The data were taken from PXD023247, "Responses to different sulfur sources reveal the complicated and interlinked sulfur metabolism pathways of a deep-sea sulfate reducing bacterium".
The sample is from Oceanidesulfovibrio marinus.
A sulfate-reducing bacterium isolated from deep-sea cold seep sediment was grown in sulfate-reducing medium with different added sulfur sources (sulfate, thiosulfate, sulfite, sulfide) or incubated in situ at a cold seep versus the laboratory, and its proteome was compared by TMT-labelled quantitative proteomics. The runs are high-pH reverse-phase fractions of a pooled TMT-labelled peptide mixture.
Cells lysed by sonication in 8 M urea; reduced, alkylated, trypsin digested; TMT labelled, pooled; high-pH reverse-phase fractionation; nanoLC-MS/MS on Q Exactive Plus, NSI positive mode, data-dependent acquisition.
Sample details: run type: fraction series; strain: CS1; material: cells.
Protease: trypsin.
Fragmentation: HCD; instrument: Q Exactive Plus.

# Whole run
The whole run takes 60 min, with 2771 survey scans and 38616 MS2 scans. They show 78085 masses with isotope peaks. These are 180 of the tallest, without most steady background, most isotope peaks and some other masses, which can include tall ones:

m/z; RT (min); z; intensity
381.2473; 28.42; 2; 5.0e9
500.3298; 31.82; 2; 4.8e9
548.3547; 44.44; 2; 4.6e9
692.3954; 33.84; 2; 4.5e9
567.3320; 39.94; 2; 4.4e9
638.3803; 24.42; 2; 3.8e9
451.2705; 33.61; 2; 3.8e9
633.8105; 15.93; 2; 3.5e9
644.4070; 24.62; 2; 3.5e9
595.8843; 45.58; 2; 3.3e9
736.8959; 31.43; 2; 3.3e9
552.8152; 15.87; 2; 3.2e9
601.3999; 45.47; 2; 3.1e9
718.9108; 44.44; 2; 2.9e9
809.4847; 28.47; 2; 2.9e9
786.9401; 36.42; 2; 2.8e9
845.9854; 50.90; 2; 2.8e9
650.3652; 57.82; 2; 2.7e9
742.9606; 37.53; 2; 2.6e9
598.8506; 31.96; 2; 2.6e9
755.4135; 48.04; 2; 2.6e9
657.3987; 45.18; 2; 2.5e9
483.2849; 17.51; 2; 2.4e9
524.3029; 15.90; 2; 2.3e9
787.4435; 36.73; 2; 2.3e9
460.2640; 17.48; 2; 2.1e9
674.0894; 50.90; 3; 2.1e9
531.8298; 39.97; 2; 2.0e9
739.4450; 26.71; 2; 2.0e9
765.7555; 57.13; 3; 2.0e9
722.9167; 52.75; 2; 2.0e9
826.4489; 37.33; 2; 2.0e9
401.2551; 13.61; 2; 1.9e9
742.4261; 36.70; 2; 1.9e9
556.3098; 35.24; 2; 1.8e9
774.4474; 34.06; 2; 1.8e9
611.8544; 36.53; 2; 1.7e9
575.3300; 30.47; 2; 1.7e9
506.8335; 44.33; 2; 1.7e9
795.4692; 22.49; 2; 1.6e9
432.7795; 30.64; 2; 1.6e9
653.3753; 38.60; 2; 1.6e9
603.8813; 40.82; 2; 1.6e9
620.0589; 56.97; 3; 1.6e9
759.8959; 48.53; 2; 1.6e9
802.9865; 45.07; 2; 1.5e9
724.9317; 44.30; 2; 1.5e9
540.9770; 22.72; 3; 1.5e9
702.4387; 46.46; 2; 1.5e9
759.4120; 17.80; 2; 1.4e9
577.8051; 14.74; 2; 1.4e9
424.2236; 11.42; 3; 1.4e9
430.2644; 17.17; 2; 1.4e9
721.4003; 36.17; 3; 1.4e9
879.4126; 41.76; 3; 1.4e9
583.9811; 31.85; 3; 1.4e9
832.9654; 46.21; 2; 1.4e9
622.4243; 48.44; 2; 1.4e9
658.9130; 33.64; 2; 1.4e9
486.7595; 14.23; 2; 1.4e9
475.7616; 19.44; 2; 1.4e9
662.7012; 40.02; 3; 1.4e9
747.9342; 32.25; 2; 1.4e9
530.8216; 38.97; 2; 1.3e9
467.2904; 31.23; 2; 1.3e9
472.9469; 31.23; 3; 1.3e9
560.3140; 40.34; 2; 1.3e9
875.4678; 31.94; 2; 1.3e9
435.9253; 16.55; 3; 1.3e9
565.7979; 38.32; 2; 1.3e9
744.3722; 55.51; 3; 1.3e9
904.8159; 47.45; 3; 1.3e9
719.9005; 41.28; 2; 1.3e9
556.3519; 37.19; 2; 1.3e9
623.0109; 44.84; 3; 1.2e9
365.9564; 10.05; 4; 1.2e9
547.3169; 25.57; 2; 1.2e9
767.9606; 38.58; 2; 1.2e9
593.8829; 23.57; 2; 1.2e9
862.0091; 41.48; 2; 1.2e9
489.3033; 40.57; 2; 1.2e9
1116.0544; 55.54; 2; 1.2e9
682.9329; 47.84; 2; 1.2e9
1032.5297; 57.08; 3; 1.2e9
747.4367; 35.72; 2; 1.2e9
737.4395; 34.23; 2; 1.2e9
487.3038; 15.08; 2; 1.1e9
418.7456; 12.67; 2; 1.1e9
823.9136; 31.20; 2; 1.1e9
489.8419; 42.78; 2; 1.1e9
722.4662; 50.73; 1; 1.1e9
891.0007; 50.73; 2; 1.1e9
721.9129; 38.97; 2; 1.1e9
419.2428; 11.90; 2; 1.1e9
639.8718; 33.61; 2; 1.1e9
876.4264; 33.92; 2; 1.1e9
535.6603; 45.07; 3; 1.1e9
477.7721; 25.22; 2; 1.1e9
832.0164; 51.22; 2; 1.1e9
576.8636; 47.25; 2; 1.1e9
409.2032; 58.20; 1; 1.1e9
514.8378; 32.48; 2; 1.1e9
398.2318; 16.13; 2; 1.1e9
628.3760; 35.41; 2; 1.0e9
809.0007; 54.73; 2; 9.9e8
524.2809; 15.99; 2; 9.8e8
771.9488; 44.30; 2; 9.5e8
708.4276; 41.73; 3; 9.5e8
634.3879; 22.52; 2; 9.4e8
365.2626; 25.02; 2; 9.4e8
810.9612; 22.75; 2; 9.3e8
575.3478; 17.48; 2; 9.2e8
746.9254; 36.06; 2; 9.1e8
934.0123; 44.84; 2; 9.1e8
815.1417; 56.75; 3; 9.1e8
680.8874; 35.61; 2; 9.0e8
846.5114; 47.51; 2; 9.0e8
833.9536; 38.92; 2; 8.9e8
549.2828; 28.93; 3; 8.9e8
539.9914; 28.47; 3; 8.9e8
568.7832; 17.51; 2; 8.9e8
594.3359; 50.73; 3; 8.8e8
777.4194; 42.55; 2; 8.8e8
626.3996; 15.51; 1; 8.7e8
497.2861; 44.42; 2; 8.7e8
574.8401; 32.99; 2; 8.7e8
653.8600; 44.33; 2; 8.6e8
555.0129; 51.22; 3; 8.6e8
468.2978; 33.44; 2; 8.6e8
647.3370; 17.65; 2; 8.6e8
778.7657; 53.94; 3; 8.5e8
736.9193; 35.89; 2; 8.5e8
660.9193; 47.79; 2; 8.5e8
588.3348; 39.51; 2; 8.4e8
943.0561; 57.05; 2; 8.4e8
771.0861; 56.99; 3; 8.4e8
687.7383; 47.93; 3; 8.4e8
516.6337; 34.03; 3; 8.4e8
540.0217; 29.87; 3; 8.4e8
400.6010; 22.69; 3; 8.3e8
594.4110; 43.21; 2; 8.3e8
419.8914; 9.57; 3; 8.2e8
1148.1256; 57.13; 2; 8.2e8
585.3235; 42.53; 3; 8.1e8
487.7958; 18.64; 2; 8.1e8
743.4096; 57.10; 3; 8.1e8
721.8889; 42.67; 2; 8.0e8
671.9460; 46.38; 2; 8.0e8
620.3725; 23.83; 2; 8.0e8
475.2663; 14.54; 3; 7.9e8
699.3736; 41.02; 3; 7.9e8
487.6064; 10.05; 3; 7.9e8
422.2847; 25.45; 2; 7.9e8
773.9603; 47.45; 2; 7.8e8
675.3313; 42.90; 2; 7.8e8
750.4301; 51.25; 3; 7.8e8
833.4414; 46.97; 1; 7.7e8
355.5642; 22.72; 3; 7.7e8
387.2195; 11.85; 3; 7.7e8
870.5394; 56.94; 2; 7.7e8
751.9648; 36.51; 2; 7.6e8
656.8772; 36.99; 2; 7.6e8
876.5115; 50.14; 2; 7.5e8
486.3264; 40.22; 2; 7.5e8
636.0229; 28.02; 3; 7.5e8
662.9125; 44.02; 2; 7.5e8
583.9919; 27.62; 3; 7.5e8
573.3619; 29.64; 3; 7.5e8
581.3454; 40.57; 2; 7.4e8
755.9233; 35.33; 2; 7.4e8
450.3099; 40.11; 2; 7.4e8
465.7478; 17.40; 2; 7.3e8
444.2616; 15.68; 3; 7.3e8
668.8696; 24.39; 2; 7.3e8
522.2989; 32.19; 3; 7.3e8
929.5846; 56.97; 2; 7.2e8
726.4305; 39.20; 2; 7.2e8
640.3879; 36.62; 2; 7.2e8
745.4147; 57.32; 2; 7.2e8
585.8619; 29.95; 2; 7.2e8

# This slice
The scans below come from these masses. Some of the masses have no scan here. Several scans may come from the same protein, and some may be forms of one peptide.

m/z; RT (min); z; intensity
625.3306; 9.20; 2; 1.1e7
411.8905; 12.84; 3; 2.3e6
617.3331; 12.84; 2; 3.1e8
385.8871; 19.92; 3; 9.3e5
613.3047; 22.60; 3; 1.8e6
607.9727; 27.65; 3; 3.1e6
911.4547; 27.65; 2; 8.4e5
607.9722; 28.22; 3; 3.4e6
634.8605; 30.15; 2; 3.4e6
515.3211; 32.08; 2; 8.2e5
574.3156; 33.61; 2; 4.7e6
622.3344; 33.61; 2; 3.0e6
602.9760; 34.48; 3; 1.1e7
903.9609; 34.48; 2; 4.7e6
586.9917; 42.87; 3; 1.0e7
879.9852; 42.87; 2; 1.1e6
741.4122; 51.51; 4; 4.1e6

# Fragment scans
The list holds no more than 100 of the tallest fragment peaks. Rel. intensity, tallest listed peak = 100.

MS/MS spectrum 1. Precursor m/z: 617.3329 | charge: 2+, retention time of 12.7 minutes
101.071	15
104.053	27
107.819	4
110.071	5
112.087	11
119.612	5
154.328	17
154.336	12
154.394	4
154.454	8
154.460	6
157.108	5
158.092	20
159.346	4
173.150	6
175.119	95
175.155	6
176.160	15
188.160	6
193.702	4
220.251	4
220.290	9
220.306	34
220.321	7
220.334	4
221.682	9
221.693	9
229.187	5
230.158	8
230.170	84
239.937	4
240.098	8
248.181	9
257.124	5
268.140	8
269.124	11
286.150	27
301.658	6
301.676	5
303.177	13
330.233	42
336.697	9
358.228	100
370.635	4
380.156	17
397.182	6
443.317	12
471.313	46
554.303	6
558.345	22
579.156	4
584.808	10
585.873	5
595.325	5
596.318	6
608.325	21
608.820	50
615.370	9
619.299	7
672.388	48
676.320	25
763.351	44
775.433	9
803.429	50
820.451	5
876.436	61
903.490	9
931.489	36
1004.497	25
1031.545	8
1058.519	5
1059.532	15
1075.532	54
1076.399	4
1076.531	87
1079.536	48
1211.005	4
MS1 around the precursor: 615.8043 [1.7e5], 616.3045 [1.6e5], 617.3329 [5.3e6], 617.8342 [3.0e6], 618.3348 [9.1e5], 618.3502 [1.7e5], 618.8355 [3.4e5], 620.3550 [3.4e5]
Assigned peaks: {"175.119": "y1+ +R", "303.177": "y2+ +Q", "619.299": "y5+ +GMQ", "676.320": "y6+ +G", "763.351": "y7+ +S", "876.436": "y8+ +L", "358.228": "b1+ +[TMT6plex]-Q", "471.313": "b2+ +L", "558.345": "b3+ +S", "615.370": "b4+ +G", "672.388": "b5+ +G", "803.429": "b6+ +M", "931.489": "b7+ +Q", "157.108": "y1-H2O+", "158.092": "y1-NH3+", "286.150": "y2-NH3+", "330.233": "a1+", "443.317": "a2+", "775.433": "a6+", "903.490": "a7+", "608.325": "parent-H2O++", "608.820": "parent-NH3++", "257.124": "internal QQ", "101.071": "Q immonium", "104.053": "M immonium", "112.087": "R-NH3 immonium", "230.170": "whole tag"}
Best match: [TMT6plex]-QLSGGMQQR
Reliability: secure

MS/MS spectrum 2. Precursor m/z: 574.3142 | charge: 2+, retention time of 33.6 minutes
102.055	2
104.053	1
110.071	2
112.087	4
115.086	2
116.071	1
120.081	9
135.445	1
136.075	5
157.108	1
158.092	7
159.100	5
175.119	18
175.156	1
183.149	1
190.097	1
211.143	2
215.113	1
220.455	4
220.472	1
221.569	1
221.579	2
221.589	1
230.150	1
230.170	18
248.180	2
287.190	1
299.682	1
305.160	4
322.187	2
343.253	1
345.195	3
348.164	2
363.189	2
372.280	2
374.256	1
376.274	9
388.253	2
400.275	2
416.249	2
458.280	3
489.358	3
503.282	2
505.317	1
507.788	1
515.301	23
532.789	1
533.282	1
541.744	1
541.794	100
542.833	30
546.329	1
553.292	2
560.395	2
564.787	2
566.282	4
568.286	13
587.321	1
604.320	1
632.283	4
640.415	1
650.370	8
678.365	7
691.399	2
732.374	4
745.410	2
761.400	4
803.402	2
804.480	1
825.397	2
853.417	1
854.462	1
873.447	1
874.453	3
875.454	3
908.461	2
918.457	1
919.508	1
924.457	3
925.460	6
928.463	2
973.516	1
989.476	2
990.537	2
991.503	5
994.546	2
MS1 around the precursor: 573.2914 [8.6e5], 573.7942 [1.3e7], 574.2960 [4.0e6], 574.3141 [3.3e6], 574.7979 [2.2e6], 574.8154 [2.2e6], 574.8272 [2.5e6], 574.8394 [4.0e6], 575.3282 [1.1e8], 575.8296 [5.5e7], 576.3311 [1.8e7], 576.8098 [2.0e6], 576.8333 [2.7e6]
Assigned peaks: {"175.119": "y1+ +R", "604.320": "y6+", "416.249": "b1+ +[TMT6plex]-W", "732.374": "b4+ +QGM", "803.402": "b5+ +A", "973.516": "b7+ +LG", "157.108": "y1-H2O+", "158.092": "y1-NH3+", "215.113": "y2-NH3+", "388.253": "a1+", "104.053": "M immonium", "112.087": "R-NH3 immonium", "230.170": "whole tag"}
Best match: [TMT6plex]-WQGMALGR
Reliability: favoured
Likely co-fragmented peptide: [TMT6plex]-GLDYM[Oxidation]FR, charge 2, m/z 573.79; its peaks: y2+ 322.187, b2+ 400.275, b3+ 515.301, y4+ 632.283, b4+ 678.365, b5+ 825.397

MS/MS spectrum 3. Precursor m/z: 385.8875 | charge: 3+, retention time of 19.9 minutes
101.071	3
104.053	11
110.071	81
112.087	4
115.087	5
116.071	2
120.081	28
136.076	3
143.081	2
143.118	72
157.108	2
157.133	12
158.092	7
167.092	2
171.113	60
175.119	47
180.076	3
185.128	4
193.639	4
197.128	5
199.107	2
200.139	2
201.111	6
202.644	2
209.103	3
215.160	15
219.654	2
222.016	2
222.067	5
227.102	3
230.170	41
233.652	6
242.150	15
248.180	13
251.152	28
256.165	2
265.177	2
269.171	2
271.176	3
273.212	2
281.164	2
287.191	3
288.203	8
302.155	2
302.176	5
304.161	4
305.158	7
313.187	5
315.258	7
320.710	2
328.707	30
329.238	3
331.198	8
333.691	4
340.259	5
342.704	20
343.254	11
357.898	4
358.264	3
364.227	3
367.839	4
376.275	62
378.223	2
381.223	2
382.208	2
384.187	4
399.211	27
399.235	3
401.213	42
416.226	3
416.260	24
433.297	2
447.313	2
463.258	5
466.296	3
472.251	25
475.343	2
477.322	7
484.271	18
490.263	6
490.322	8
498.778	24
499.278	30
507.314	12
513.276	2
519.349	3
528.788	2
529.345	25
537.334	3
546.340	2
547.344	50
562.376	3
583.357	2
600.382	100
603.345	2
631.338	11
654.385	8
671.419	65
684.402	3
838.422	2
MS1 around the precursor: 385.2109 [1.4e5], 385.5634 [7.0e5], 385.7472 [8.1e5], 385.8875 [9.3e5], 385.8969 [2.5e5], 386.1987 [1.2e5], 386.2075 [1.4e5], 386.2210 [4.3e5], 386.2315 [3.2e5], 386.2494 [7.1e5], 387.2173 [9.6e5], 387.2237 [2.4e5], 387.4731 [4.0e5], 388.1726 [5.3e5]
Assigned peaks: {"175.119": "y1+ +R", "304.161": "y2+ +E", "401.213": "y3+ +P", "201.111": "y3++", "472.251": "y4+ +A", "305.158": "y5++ +H", "343.254": "b1+ +[TMT6plex]-I", "490.322": "b2+ +F", "547.344": "b3+ +G", "684.402": "b4+ +H", "342.704": "b4++", "378.223": "b5++ +A", "157.108": "y1-H2O+", "158.092": "y1-NH3+", "384.187": "y3-NH3+", "315.258": "a1+", "519.349": "a3+", "110.071": "H immonium", "112.087": "R-NH3 immonium", "120.081": "F immonium", "230.170": "whole tag"}
Best match: [TMT6plex]-IFGHAPER
Reliability: secure

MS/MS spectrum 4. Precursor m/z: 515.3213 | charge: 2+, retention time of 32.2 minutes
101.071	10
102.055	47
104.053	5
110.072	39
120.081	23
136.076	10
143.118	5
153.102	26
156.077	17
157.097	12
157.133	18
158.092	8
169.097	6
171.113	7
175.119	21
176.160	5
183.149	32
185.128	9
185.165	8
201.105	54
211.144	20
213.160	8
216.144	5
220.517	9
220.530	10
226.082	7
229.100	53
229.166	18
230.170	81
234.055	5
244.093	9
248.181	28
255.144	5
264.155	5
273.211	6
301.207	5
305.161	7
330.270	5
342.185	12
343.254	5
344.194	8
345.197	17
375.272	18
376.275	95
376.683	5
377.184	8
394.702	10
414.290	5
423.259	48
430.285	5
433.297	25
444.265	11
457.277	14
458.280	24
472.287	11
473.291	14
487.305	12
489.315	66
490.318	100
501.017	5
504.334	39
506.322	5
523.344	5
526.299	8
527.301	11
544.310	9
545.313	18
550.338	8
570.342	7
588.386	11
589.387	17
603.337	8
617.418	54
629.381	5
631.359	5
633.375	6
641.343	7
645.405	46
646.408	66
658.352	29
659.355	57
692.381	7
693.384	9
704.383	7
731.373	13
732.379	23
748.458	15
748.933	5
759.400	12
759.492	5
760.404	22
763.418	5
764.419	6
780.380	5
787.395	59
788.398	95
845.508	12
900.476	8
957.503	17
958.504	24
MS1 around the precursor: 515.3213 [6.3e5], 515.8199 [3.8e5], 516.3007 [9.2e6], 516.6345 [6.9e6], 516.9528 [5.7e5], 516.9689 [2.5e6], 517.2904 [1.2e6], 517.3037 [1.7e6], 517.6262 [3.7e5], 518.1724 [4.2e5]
Assigned peaks: {"376.275": "y1+ +K[TMT6plex]", "504.334": "y2+ +Q", "617.418": "y3+ +L", "748.458": "y4+ +M", "845.508": "y5+ +P", "423.259": "y5++", "185.128": "b2+ +AI", "487.305": "y2-NH3+", "157.133": "a2+", "101.071": "Q immonium", "104.053": "M immonium", "230.170": "whole tag"}
Best match: AIPMLQK[TMT6plex]
Reliability: secure

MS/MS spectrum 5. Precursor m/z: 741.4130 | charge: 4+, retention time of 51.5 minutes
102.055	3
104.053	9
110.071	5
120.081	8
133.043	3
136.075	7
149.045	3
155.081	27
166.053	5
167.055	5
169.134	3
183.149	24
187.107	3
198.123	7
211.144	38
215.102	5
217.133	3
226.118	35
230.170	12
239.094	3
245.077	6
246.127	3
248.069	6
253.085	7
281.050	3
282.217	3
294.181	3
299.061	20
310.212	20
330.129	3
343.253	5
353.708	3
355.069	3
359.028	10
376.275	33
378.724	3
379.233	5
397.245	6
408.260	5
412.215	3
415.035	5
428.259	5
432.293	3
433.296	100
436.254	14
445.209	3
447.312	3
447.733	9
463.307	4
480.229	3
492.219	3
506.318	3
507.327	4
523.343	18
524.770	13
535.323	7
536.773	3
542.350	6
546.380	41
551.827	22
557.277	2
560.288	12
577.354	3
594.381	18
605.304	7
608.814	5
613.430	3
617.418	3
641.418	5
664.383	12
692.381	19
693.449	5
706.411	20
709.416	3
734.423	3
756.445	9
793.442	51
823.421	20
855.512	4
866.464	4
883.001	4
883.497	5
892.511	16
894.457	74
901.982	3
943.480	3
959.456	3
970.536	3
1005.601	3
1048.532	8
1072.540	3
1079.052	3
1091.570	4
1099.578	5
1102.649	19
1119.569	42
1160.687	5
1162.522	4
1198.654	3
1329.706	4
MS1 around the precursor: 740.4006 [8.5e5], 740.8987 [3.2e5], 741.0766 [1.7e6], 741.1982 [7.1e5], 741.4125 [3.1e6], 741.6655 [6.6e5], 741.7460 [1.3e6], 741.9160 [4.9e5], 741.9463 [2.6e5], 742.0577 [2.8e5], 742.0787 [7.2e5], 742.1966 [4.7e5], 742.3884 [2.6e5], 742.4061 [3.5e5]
Assigned peaks: {"376.275": "y1+ +K[TMT6plex]", "523.343": "y2+ +F", "594.381": "y3+ +A", "693.449": "y4+ +V", "1160.687": "y9+", "883.001": "y15++", "542.350": "b4+", "641.418": "b5+ +V", "756.445": "b6+ +D", "855.512": "b7+ +V", "970.536": "b8+ +D", "1099.578": "b9+ +E", "1198.654": "b10+ +V", "901.982": "b16++", "1079.052": "b20++", "506.318": "y2-NH3+", "577.354": "y3-NH3+", "102.055": "E immonium", "110.071": "H immonium", "120.081": "F immonium", "230.170": "whole tag", "883.497": "y15++ isotope"}
Best match: [TMT6plex]-GGVVVDVDEVPGAEHLPAGELVAFK[TMT6plex]
Reliability: probable
Likely co-fragmented peptide: [TMT6plex]-LYADMAPGAPLVSC[Carbamidomethyl]IGK[TMT6plex], charge 3, m/z 741.08; its peaks: y2+ 433.296, y3+ 546.380, b4+ 692.381, y4+ 706.411, y5+ 793.442, b5+ 823.421, y6+ 892.511, b6+ 894.457, y7+ 1005.601, b8+ 1048.532, y8+ 1102.649, b9+ 1119.569, b11+ 1329.706

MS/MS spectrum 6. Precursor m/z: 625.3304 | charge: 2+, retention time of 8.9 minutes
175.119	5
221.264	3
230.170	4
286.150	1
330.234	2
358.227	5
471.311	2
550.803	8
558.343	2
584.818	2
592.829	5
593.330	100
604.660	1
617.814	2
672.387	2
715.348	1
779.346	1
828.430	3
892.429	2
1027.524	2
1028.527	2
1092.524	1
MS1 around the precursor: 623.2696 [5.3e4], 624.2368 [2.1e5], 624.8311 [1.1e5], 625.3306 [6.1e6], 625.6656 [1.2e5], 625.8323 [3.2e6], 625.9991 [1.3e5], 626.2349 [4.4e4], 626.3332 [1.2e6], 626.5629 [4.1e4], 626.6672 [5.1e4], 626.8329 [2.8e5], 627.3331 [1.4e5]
Relative to scan 1, this peptide measures about 16.00 Da heavier. The peaks in common include scan 1's b1+, b2+, b3+, b5+ and y1+. Moved by the same mass: scan 1's y7+ to 779.346, y8+ to 892.429.
Assigned peaks: {"175.119": "y1+ +R", "779.346": "y7+", "892.429": "y8+ +L", "358.227": "b1+ +[TMT6plex]-Q", "471.311": "b2+ +L", "558.343": "b3+ +S", "672.387": "b5+ +GG", "286.150": "y2-NH3+", "715.348": "y7-CH4SO+", "828.430": "y8-CH4SO+", "330.234": "a1+", "593.330": "parent-CH4SO++", "230.170": "whole tag"}
Best match: [TMT6plex]-QLSGGM[Oxidation]QQR
Reliability: probable

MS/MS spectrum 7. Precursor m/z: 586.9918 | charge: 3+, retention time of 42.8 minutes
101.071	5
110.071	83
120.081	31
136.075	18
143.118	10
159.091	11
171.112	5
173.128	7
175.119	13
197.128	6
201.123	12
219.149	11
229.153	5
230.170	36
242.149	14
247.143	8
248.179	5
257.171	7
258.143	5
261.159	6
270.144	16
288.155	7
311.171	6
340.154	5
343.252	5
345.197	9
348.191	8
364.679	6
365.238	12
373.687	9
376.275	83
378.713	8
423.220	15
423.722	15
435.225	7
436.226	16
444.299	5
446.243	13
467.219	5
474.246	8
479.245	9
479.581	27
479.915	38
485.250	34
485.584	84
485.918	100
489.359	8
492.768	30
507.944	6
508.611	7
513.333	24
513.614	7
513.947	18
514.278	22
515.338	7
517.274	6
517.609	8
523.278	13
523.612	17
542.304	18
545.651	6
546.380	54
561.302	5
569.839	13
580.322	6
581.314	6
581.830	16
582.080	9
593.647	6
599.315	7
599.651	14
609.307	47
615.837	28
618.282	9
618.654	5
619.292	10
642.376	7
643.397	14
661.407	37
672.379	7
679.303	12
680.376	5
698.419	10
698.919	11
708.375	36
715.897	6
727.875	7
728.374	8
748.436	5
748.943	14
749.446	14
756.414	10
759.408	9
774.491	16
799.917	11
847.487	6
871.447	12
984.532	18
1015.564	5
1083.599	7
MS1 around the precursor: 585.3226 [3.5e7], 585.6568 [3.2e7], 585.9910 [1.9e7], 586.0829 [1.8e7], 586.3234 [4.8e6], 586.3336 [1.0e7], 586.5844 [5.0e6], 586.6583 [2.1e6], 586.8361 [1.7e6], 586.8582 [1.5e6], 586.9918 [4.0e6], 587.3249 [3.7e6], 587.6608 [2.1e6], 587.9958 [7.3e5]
Assigned peaks: {"376.275": "y1+ +K[TMT6plex]", "513.333": "y2+ +H", "257.171": "y2++", "642.376": "y3+ +E", "756.414": "y4+ +N", "378.713": "y4++", "871.447": "y5+ +D", "436.226": "y5++", "984.532": "y6+ +L", "492.768": "y6++", "1083.599": "y7+ +V", "542.304": "y7++", "615.837": "y8++ +F", "672.379": "y9++ +L", "715.897": "y10++ +S", "759.408": "y11++ +S", "242.149": "b3+ +AGL", "311.171": "b4-H2O+", "101.071": "a2+", "581.314": "parent-NH3+++", "258.143": "internal GLS", "270.144": "internal LSS-H2O", "288.155": "internal LSS", "348.191": "internal SLF", "435.225": "internal SSLF", "110.071": "H immonium", "120.081": "F immonium", "230.170": "whole tag"}
Best match: AGLSSLFVLDNEHK[TMT6plex]
Reliability: secure

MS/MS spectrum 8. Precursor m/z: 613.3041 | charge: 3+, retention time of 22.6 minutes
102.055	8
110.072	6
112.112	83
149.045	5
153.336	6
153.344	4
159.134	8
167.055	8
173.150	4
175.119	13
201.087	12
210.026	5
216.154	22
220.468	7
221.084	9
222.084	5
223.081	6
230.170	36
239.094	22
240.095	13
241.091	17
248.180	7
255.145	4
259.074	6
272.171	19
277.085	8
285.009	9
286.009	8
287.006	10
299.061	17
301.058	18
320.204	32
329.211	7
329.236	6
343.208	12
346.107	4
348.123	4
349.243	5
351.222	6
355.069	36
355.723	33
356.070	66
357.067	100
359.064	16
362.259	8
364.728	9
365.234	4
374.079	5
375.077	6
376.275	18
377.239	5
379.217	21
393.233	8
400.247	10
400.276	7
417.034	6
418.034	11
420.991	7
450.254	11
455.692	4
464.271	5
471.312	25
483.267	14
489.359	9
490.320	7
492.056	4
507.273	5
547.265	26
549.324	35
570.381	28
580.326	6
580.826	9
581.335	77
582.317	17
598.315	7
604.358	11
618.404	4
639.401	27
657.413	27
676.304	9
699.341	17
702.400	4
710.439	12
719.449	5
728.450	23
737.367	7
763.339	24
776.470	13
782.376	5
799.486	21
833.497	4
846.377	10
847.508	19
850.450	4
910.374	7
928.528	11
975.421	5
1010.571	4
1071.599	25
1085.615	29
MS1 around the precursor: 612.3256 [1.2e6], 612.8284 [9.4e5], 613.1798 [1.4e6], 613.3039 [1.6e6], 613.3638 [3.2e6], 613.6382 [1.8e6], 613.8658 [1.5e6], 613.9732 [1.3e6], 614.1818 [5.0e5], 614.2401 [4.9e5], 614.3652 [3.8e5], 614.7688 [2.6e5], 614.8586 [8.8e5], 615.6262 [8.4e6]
Assigned peaks: {"175.119": "y1+ +R", "272.171": "y2+ +P", "343.208": "y3+ +A", "547.265": "y5+ +GM[Oxidation]", "676.304": "y6+ +E", "763.339": "y7+ +S", "910.374": "y8+ +M[Oxidation]", "455.692": "y8++", "329.236": "b1+ +[TMT6plex]-V", "400.276": "b2+ +A", "471.312": "b3+ +A", "570.381": "b4+ +V", "657.413": "b5+ +S", "728.450": "b6+ +A", "799.486": "b7+ +A", "928.528": "b8+ +E", "255.145": "y2-NH3+", "483.267": "y5-CH4SO+", "699.341": "y7-CH4SO+", "846.377": "y8-CH4SO+", "975.421": "y9-CH4SO+", "639.401": "b5-H2O+", "710.439": "b6-H2O+", "348.123": "internal AEM[Oxidation]", "102.055": "E immonium", "230.170": "whole tag"}
Best match: [TMT6plex]-VAAVSAAEM[Oxidation]SEGM[Oxidation]APR
Reliability: secure

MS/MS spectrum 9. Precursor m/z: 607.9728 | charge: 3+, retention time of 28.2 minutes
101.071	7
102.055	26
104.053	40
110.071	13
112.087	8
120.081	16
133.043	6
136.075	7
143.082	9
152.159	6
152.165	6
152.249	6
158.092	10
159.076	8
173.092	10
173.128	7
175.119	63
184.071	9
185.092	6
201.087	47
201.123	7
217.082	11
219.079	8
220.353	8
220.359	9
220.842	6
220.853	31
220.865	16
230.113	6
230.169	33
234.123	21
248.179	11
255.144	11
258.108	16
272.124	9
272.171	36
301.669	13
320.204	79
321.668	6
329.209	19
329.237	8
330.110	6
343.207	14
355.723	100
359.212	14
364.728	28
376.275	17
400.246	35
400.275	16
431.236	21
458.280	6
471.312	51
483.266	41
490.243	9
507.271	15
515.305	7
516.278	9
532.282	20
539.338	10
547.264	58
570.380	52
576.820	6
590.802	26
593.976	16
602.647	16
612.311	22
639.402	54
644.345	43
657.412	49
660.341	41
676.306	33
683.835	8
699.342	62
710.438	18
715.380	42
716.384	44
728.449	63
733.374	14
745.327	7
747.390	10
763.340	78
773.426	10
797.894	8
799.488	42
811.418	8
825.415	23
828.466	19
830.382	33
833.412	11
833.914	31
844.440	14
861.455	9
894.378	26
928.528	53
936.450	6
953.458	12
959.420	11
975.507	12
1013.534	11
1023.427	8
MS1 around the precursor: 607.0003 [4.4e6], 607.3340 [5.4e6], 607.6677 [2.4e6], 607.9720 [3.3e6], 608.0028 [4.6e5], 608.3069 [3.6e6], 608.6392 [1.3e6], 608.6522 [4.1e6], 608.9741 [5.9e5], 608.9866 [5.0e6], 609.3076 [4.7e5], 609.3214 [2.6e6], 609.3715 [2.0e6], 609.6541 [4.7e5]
Against scan 8, the neutral mass is about 15.99 Da lighter. Shared peaks include scan 8's b7+, b8+, y1+, y2+, y3+, y5+, y6+ and y7+. Shifted by that mass: that scan's y8+ to 894.378.
Assigned peaks: {"175.119": "y1+ +R", "272.171": "y2+ +P", "343.207": "y3+ +A", "490.243": "y4+ +M[Oxidation]", "547.264": "y5+ +G", "676.306": "y6+ +E", "763.340": "y7+ +S", "894.378": "y8+ +M", "1023.427": "y9+ +E", "329.237": "b1+ +[TMT6plex]-V", "400.275": "b2+ +A", "471.312": "b3+ +A", "570.380": "b4+ +V", "657.412": "b5+ +S", "728.449": "b6+ +A", "799.488": "b7+ +A", "928.528": "b8+ +E", "158.092": "y1-NH3+", "255.144": "y2-NH3+", "483.266": "y5-CH4SO+", "612.311": "y6-CH4SO+", "699.342": "y7-CH4SO+", "745.327": "y7-H2O+", "830.382": "y8-CH4SO+", "959.420": "y9-CH4SO+", "639.402": "b5-H2O+", "710.438": "b6-H2O+", "230.113": "internal SAA", "272.124": "internal AAE", "102.055": "E immonium", "104.053": "M immonium", "112.087": "R-NH3 immonium", "230.169": "whole tag"}
Best match: [TMT6plex]-VAAVSAAEMSEGM[Oxidation]APR
Reliability: secure

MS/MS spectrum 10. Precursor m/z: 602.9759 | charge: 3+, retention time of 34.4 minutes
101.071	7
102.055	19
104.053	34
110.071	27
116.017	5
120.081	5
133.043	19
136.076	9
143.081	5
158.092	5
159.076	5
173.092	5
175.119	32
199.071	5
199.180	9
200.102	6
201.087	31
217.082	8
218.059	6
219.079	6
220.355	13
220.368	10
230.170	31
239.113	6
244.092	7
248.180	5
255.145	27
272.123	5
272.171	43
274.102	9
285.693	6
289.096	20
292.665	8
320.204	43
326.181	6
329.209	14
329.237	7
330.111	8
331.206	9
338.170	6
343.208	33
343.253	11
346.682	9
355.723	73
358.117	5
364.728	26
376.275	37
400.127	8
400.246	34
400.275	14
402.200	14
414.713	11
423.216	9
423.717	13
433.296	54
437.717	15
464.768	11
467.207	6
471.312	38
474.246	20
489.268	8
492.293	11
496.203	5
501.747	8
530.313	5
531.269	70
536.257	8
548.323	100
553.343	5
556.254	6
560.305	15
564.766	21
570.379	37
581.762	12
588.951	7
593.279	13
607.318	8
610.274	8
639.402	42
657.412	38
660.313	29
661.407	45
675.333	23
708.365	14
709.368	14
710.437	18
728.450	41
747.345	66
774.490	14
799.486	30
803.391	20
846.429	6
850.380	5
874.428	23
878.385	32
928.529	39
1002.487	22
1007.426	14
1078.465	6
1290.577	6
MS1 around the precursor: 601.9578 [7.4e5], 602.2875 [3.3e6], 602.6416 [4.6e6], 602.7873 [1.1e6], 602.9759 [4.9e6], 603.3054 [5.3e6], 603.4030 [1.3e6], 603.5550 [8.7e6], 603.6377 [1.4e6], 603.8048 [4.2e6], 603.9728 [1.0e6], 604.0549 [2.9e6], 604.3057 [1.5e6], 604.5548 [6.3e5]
Assigned peaks: {"175.119": "y1+ +R", "272.171": "y2+ +P", "343.208": "y3+ +A", "474.246": "y4+ +M", "531.269": "y5+ +G", "660.313": "y6+ +E", "747.345": "y7+ +S", "878.385": "y8+ +M", "1007.426": "y9+ +E", "1078.465": "y10+ +A", "329.237": "b1+ +[TMT6plex]-V", "400.275": "b2+ +A", "471.312": "b3+ +A", "570.379": "b4+ +V", "657.412": "b5+ +S", "728.450": "b6+ +A", "799.486": "b7+ +A", "928.529": "b8+ +E", "158.092": "y1-NH3+", "255.145": "y2-NH3+", "326.181": "y3-NH3+", "639.402": "b5-H2O+", "710.437": "b6-H2O+", "272.123": "internal AAE", "274.102": "internal SEG", "102.055": "E immonium", "104.053": "M immonium", "230.170": "whole tag"}
Best match: [TMT6plex]-VAAVSAAEMSEGMAPR with an M+1 precursor
Reliability: secure

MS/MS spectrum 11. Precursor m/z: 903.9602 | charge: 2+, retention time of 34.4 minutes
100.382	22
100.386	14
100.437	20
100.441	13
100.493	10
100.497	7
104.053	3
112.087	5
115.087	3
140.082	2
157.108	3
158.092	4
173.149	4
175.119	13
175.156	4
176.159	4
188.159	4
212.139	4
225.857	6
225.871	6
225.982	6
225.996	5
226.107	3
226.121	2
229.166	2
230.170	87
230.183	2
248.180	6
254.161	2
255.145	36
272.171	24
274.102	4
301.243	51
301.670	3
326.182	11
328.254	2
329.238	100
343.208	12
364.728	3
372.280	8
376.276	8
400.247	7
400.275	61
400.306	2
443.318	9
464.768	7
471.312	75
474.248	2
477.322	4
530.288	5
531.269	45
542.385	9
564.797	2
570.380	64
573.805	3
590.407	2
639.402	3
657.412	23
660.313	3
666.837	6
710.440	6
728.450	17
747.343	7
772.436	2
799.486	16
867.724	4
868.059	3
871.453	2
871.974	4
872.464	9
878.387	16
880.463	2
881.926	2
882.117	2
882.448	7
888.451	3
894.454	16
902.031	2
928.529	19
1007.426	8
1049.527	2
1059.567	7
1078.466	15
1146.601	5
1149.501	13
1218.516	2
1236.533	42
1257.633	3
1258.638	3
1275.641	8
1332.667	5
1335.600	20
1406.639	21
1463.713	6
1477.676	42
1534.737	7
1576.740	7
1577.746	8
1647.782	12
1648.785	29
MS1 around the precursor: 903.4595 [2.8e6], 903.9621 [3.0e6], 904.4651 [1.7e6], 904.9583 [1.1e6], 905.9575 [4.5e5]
Assigned peaks: {"175.119": "y1+ +R", "272.171": "y2+ +P", "343.208": "y3+ +A", "474.248": "y4+ +M", "531.269": "y5+ +G", "660.313": "y6+ +E", "747.343": "y7+ +S", "878.387": "y8+ +M", "1007.426": "y9+ +E", "1078.466": "y10+ +A", "1149.501": "y11+ +A", "1236.533": "y12+ +S", "1335.600": "y13+ +V", "1406.639": "y14+ +A", "1477.676": "y15+ +A", "329.238": "b1+ +[TMT6plex]-V", "400.275": "b2+ +A", "471.312": "b3+ +A", "570.380": "b4+ +V", "657.412": "b5+ +S", "728.450": "b6+ +A", "799.486": "b7+ +A", "928.529": "b8+ +E", "1059.567": "b9+ +M", "1146.601": "b10+ +S", "1275.641": "b11+ +E", "1332.667": "b12+ +G", "1463.713": "b13+ +M", "1534.737": "b14+ +A", "157.108": "y1-H2O+", "158.092": "y1-NH3+", "254.161": "y2-H2O+", "255.145": "y2-NH3+", "326.182": "y3-NH3+", "1218.516": "y12-H2O+", "639.402": "b5-H2O+", "710.440": "b6-H2O+", "1257.633": "b11-H2O+", "301.243": "a1+", "372.280": "a2+", "443.318": "a3+", "542.385": "a4+", "894.454": "parent-H2O++", "274.102": "internal SEG", "104.053": "M immonium", "112.087": "R-NH3 immonium", "230.170": "whole tag", "1258.638": "b11-H2O+ isotope"}
Best match: [TMT6plex]-VAAVSAAEMSEGMAPR with an M+1 precursor
Reliability: secure

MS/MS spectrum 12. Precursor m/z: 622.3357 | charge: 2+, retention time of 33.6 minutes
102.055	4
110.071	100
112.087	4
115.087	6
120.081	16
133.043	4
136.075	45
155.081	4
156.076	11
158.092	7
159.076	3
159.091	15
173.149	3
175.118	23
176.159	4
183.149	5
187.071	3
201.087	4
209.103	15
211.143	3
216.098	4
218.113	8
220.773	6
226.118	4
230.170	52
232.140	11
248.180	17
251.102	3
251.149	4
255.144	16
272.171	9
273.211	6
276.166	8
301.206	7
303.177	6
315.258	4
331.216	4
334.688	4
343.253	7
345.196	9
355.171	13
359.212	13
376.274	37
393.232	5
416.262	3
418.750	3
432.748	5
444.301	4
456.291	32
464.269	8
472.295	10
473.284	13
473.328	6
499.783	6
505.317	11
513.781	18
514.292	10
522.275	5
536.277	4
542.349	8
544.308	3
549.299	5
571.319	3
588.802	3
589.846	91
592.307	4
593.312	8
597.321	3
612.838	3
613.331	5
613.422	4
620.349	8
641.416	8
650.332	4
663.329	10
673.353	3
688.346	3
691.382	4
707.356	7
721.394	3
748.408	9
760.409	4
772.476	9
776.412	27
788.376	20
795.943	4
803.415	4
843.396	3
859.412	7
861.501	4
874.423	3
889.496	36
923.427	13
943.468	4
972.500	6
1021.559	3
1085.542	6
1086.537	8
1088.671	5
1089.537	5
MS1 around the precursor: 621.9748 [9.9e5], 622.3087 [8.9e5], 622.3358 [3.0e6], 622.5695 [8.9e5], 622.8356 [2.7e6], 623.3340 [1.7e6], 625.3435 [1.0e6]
Assigned peaks: {"175.118": "y1+ +R", "272.171": "y2+ +P", "456.291": "y4+ +AL", "571.319": "y5+ +D", "943.468": "y8+ +GWE", "301.206": "b1+ +[TMT6plex]-A", "544.308": "b3+ +GW", "673.353": "b4+ +E", "788.376": "b5+ +D", "859.412": "b6+ +A", "972.500": "b7+ +L", "158.092": "y1-NH3+", "255.144": "y2-NH3+", "273.211": "a1+", "613.331": "parent-H2O++", "102.055": "E immonium", "112.087": "R-NH3 immonium", "159.091": "W immonium", "230.170": "whole tag"}
Best match: [TMT6plex]-AGWEDALPR
Reliability: secure

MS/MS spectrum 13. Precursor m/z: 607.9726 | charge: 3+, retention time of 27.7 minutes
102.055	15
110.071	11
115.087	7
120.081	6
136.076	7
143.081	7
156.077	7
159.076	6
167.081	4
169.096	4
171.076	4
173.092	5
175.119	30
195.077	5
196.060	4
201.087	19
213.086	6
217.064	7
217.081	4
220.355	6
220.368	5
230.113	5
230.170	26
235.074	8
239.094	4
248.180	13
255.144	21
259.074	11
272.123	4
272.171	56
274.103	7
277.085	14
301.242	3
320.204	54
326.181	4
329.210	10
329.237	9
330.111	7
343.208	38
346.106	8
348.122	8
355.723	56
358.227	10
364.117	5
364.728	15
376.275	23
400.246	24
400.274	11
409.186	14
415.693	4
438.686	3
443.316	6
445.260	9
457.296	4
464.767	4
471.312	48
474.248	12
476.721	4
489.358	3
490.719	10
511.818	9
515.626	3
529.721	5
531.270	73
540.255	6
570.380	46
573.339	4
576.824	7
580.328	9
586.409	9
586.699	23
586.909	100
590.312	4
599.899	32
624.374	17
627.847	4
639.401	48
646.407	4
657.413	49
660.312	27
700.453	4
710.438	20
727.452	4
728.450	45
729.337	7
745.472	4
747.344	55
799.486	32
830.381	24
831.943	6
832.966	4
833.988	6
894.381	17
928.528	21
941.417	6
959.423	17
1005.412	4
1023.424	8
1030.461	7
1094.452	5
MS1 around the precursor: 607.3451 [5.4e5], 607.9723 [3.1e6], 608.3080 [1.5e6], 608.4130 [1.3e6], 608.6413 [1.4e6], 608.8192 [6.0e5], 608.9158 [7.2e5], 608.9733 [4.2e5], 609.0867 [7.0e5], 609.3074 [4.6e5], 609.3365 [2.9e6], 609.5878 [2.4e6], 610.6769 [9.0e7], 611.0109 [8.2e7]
Same precursor as scan 9. A modification may sit on another residue here, which would move the fragments between the two sites. The peaks in common include that scan's b6+, b7+, b8+, y1+, y2+, y3+, y8+ and y9+.
Assigned peaks: {"175.119": "y1+ +R", "272.171": "y2+ +P", "343.208": "y3+ +A", "474.248": "y4+ +M", "531.270": "y5+ +G", "660.312": "y6+ +E", "747.344": "y7+ +S", "894.381": "y8+ +M[Oxidation]", "1023.424": "y9+ +E", "1094.452": "y10+ +A", "329.237": "b1+ +[TMT6plex]-V", "400.274": "b2+ +A", "471.312": "b3+ +A", "570.380": "b4+ +V", "657.413": "b5+ +S", "728.450": "b6+ +A", "799.486": "b7+ +A", "928.528": "b8+ +E", "255.144": "y2-NH3+", "326.181": "y3-NH3+", "729.337": "y7-H2O+", "830.381": "y8-CH4SO+", "438.686": "y8-H2O++", "959.423": "y9-CH4SO+", "1005.412": "y9-H2O+", "1030.461": "y10-CH4SO+", "639.401": "b5-H2O+", "710.438": "b6-H2O+", "301.242": "a1+", "443.316": "a3+", "700.453": "a6+", "115.087": "internal AA-CO", "143.081": "internal AA", "159.076": "internal SA", "169.096": "internal AP", "173.092": "internal AE-CO", "201.087": "internal AE", "217.064": "internal M[Oxidation]S-H2O", "217.081": "internal SE", "230.113": "internal SAA", "235.074": "internal M[Oxidation]S", "259.074": "internal EM[Oxidation]-H2O", "272.123": "internal AAE", "274.103": "internal SEG", "277.085": "internal EM[Oxidation]", "330.111": "internal AEM[Oxidation]-H2O", "346.106": "internal EM[Oxidation]S-H2O", "348.122": "internal AEM[Oxidation]", "364.117": "internal EM[Oxidation]S", "102.055": "E immonium", "230.170": "whole tag"}
Best match: [TMT6plex]-VAAVSAAEM[Oxidation]SEGMAPR
Reliability: secure

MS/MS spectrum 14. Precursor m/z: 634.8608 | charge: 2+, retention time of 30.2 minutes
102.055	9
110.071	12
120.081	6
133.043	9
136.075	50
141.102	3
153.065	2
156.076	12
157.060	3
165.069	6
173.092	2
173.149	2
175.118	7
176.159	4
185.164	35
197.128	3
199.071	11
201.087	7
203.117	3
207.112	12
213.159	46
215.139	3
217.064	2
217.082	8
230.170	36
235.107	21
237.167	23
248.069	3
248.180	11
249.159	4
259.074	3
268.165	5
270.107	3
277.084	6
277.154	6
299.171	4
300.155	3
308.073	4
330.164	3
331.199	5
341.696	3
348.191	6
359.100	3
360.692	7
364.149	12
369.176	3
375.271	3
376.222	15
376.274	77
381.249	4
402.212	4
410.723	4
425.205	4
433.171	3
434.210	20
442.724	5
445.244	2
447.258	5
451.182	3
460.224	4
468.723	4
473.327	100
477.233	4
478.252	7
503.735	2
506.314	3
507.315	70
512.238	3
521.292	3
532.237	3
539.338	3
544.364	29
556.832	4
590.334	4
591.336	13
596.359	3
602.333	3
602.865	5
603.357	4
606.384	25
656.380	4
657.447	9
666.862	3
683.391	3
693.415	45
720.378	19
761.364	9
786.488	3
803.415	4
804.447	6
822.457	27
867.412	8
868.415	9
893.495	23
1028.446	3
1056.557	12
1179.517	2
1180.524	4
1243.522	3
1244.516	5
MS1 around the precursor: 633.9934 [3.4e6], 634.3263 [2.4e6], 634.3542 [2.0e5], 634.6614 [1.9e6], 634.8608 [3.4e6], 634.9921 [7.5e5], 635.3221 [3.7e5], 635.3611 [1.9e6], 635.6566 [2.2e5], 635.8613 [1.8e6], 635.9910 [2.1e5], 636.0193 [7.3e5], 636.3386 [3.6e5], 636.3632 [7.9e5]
Assigned peaks: {"376.274": "y1+ +K[TMT6plex]", "507.315": "y2+ +M", "606.384": "y3+ +V", "693.415": "y4+ +S", "822.457": "y5+ +E", "893.495": "y6+ +A", "1056.557": "y7+ +Y", "213.159": "b2+ +VL", "376.222": "b3+ +Y", "447.258": "b4+ +A", "804.447": "y5-H2O+", "185.164": "a2+", "173.092": "internal AE-CO", "199.071": "internal ES-H2O", "201.087": "internal AE", "207.112": "internal YA-CO", "217.082": "internal ES", "235.107": "internal YA", "249.159": "internal LY-CO", "277.154": "internal LY", "348.191": "internal LYA", "364.149": "internal YAE", "451.182": "internal YAES", "477.233": "internal LYAE", "102.055": "E immonium", "136.075": "Y immonium", "230.170": "whole tag"}
Best match: VLYAESVMK[TMT6plex]
Reliability: secure

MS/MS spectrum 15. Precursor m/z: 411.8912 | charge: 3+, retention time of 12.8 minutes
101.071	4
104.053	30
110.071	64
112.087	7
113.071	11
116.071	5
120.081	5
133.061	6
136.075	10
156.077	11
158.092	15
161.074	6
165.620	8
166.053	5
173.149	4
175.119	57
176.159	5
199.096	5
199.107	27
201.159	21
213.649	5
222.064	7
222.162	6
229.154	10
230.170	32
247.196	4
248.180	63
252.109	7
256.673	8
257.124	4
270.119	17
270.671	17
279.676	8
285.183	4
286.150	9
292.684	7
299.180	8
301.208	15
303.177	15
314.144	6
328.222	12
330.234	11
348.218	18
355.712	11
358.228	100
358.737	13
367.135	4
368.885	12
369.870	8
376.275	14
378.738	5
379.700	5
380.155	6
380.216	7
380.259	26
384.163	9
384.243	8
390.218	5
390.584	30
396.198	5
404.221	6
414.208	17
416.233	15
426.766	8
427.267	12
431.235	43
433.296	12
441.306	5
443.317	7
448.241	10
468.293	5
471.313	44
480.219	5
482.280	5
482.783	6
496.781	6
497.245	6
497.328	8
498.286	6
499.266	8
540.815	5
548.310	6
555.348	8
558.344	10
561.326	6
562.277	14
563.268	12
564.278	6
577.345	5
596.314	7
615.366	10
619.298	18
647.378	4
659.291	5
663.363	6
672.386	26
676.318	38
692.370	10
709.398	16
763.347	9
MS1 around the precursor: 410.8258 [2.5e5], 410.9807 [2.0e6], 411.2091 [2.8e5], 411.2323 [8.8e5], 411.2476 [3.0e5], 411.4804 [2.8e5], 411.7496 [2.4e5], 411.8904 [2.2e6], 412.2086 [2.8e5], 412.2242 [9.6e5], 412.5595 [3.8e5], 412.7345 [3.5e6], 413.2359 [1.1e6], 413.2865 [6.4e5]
The same neutral mass as scan 1, in a different charge state and at about the same time. Recurring here: that scan's b3+, b4+, b5+, y1+, y2+, y5+, y6+ and y7+.
Assigned peaks: {"175.119": "y1+ +R", "303.177": "y2+ +Q", "431.235": "y3+ +Q", "562.277": "y4+ +M", "619.298": "y5+ +G", "676.318": "y6+ +G", "763.347": "y7+ +S", "358.228": "b1+ +[TMT6plex]-Q", "471.313": "b2+ +L", "558.344": "b3+ +S", "615.366": "b4+ +G", "672.386": "b5+ +G", "158.092": "y1-NH3+", "286.150": "y2-NH3+", "414.208": "y3-NH3+", "659.291": "y6-NH3+", "330.234": "a1+", "443.317": "a2+", "101.071": "Q immonium", "104.053": "M immonium", "112.087": "R-NH3 immonium", "230.170": "whole tag"}
Best match: [TMT6plex]-QLSGGMQQR
Reliability: secure

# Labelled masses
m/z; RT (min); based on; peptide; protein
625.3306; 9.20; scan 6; [TMT6plex]-QLSGGM[Oxidation]QQR; Glycine betaine/L-proline ABC transporter ATP-binding protein (A0A6P1ZPP9)
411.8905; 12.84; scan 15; [TMT6plex]-QLSGGMQQR; Glycine betaine/L-proline ABC transporter ATP-binding protein (A0A6P1ZPP9)
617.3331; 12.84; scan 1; [TMT6plex]-QLSGGMQQR; Glycine betaine/L-proline ABC transporter ATP-binding protein (A0A6P1ZPP9)
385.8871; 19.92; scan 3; [TMT6plex]-IFGHAPER; Glycine betaine/L-proline ABC transporter ATP-binding protein (A0A6P1ZPP9)
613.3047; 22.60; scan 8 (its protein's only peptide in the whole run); [TMT6plex]-VAAVSAAEM[Oxidation]SEGM[Oxidation]APR; pgl (rests on one peptide)
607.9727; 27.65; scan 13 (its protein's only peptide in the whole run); [TMT6plex]-VAAVSAAEM[Oxidation]SEGMAPR; pgl (rests on one peptide)
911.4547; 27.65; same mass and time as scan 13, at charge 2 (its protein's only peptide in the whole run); [TMT6plex]-VAAVSAAEM[Oxidation]SEGMAPR; pgl (rests on one peptide)
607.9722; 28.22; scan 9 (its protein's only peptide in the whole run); [TMT6plex]-VAAVSAAEMSEGM[Oxidation]APR; pgl (rests on one peptide)
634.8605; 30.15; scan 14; VLYAESVMK[TMT6plex]; Glycine betaine/L-proline ABC transporter ATP-binding protein (A0A6P1ZPP9)
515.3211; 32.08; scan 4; AIPMLQK[TMT6plex]; Glycine betaine/L-proline ABC transporter ATP-binding protein (A0A6P1ZPP9)
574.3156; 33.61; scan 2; [TMT6plex]-WQGMALGR (uncertain); RsmB/NOP family class I SAM-dependent RNA methyltransferase (A0ABX6NI16), if the peptide is right
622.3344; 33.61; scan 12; [TMT6plex]-AGWEDALPR; Glycine betaine/L-proline ABC transporter ATP-binding protein (A0A6P1ZPP9)
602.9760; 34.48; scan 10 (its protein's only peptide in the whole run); [TMT6plex]-VAAVSAAEMSEGMAPR with an M+1 precursor; pgl (rests on one peptide)
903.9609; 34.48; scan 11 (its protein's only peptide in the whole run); [TMT6plex]-VAAVSAAEMSEGMAPR with an M+1 precursor; pgl (rests on one peptide)
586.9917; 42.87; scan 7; AGLSSLFVLDNEHK[TMT6plex]; Glycine betaine/L-proline ABC transporter ATP-binding protein (A0A6P1ZPP9)
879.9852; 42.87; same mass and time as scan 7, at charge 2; AGLSSLFVLDNEHK[TMT6plex]; Glycine betaine/L-proline ABC transporter ATP-binding protein (A0A6P1ZPP9)
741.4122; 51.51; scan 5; [TMT6plex]-GGVVVDVDEVPGAEHLPAGELVAFK[TMT6plex]; RsmB/NOP family class I SAM-dependent RNA methyltransferase (A0ABX6NI16)

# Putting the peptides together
- Scans 1, 3, 4, 6, 7, 12, 14 and 15: 6 peptides of Glycine betaine/L-proline ABC transporter ATP-binding protein (DQK91_00750, A0A6P1ZPP9). These scans cover residues 12-26, 154-171, 272-280 and 303-316 of its 411 residues.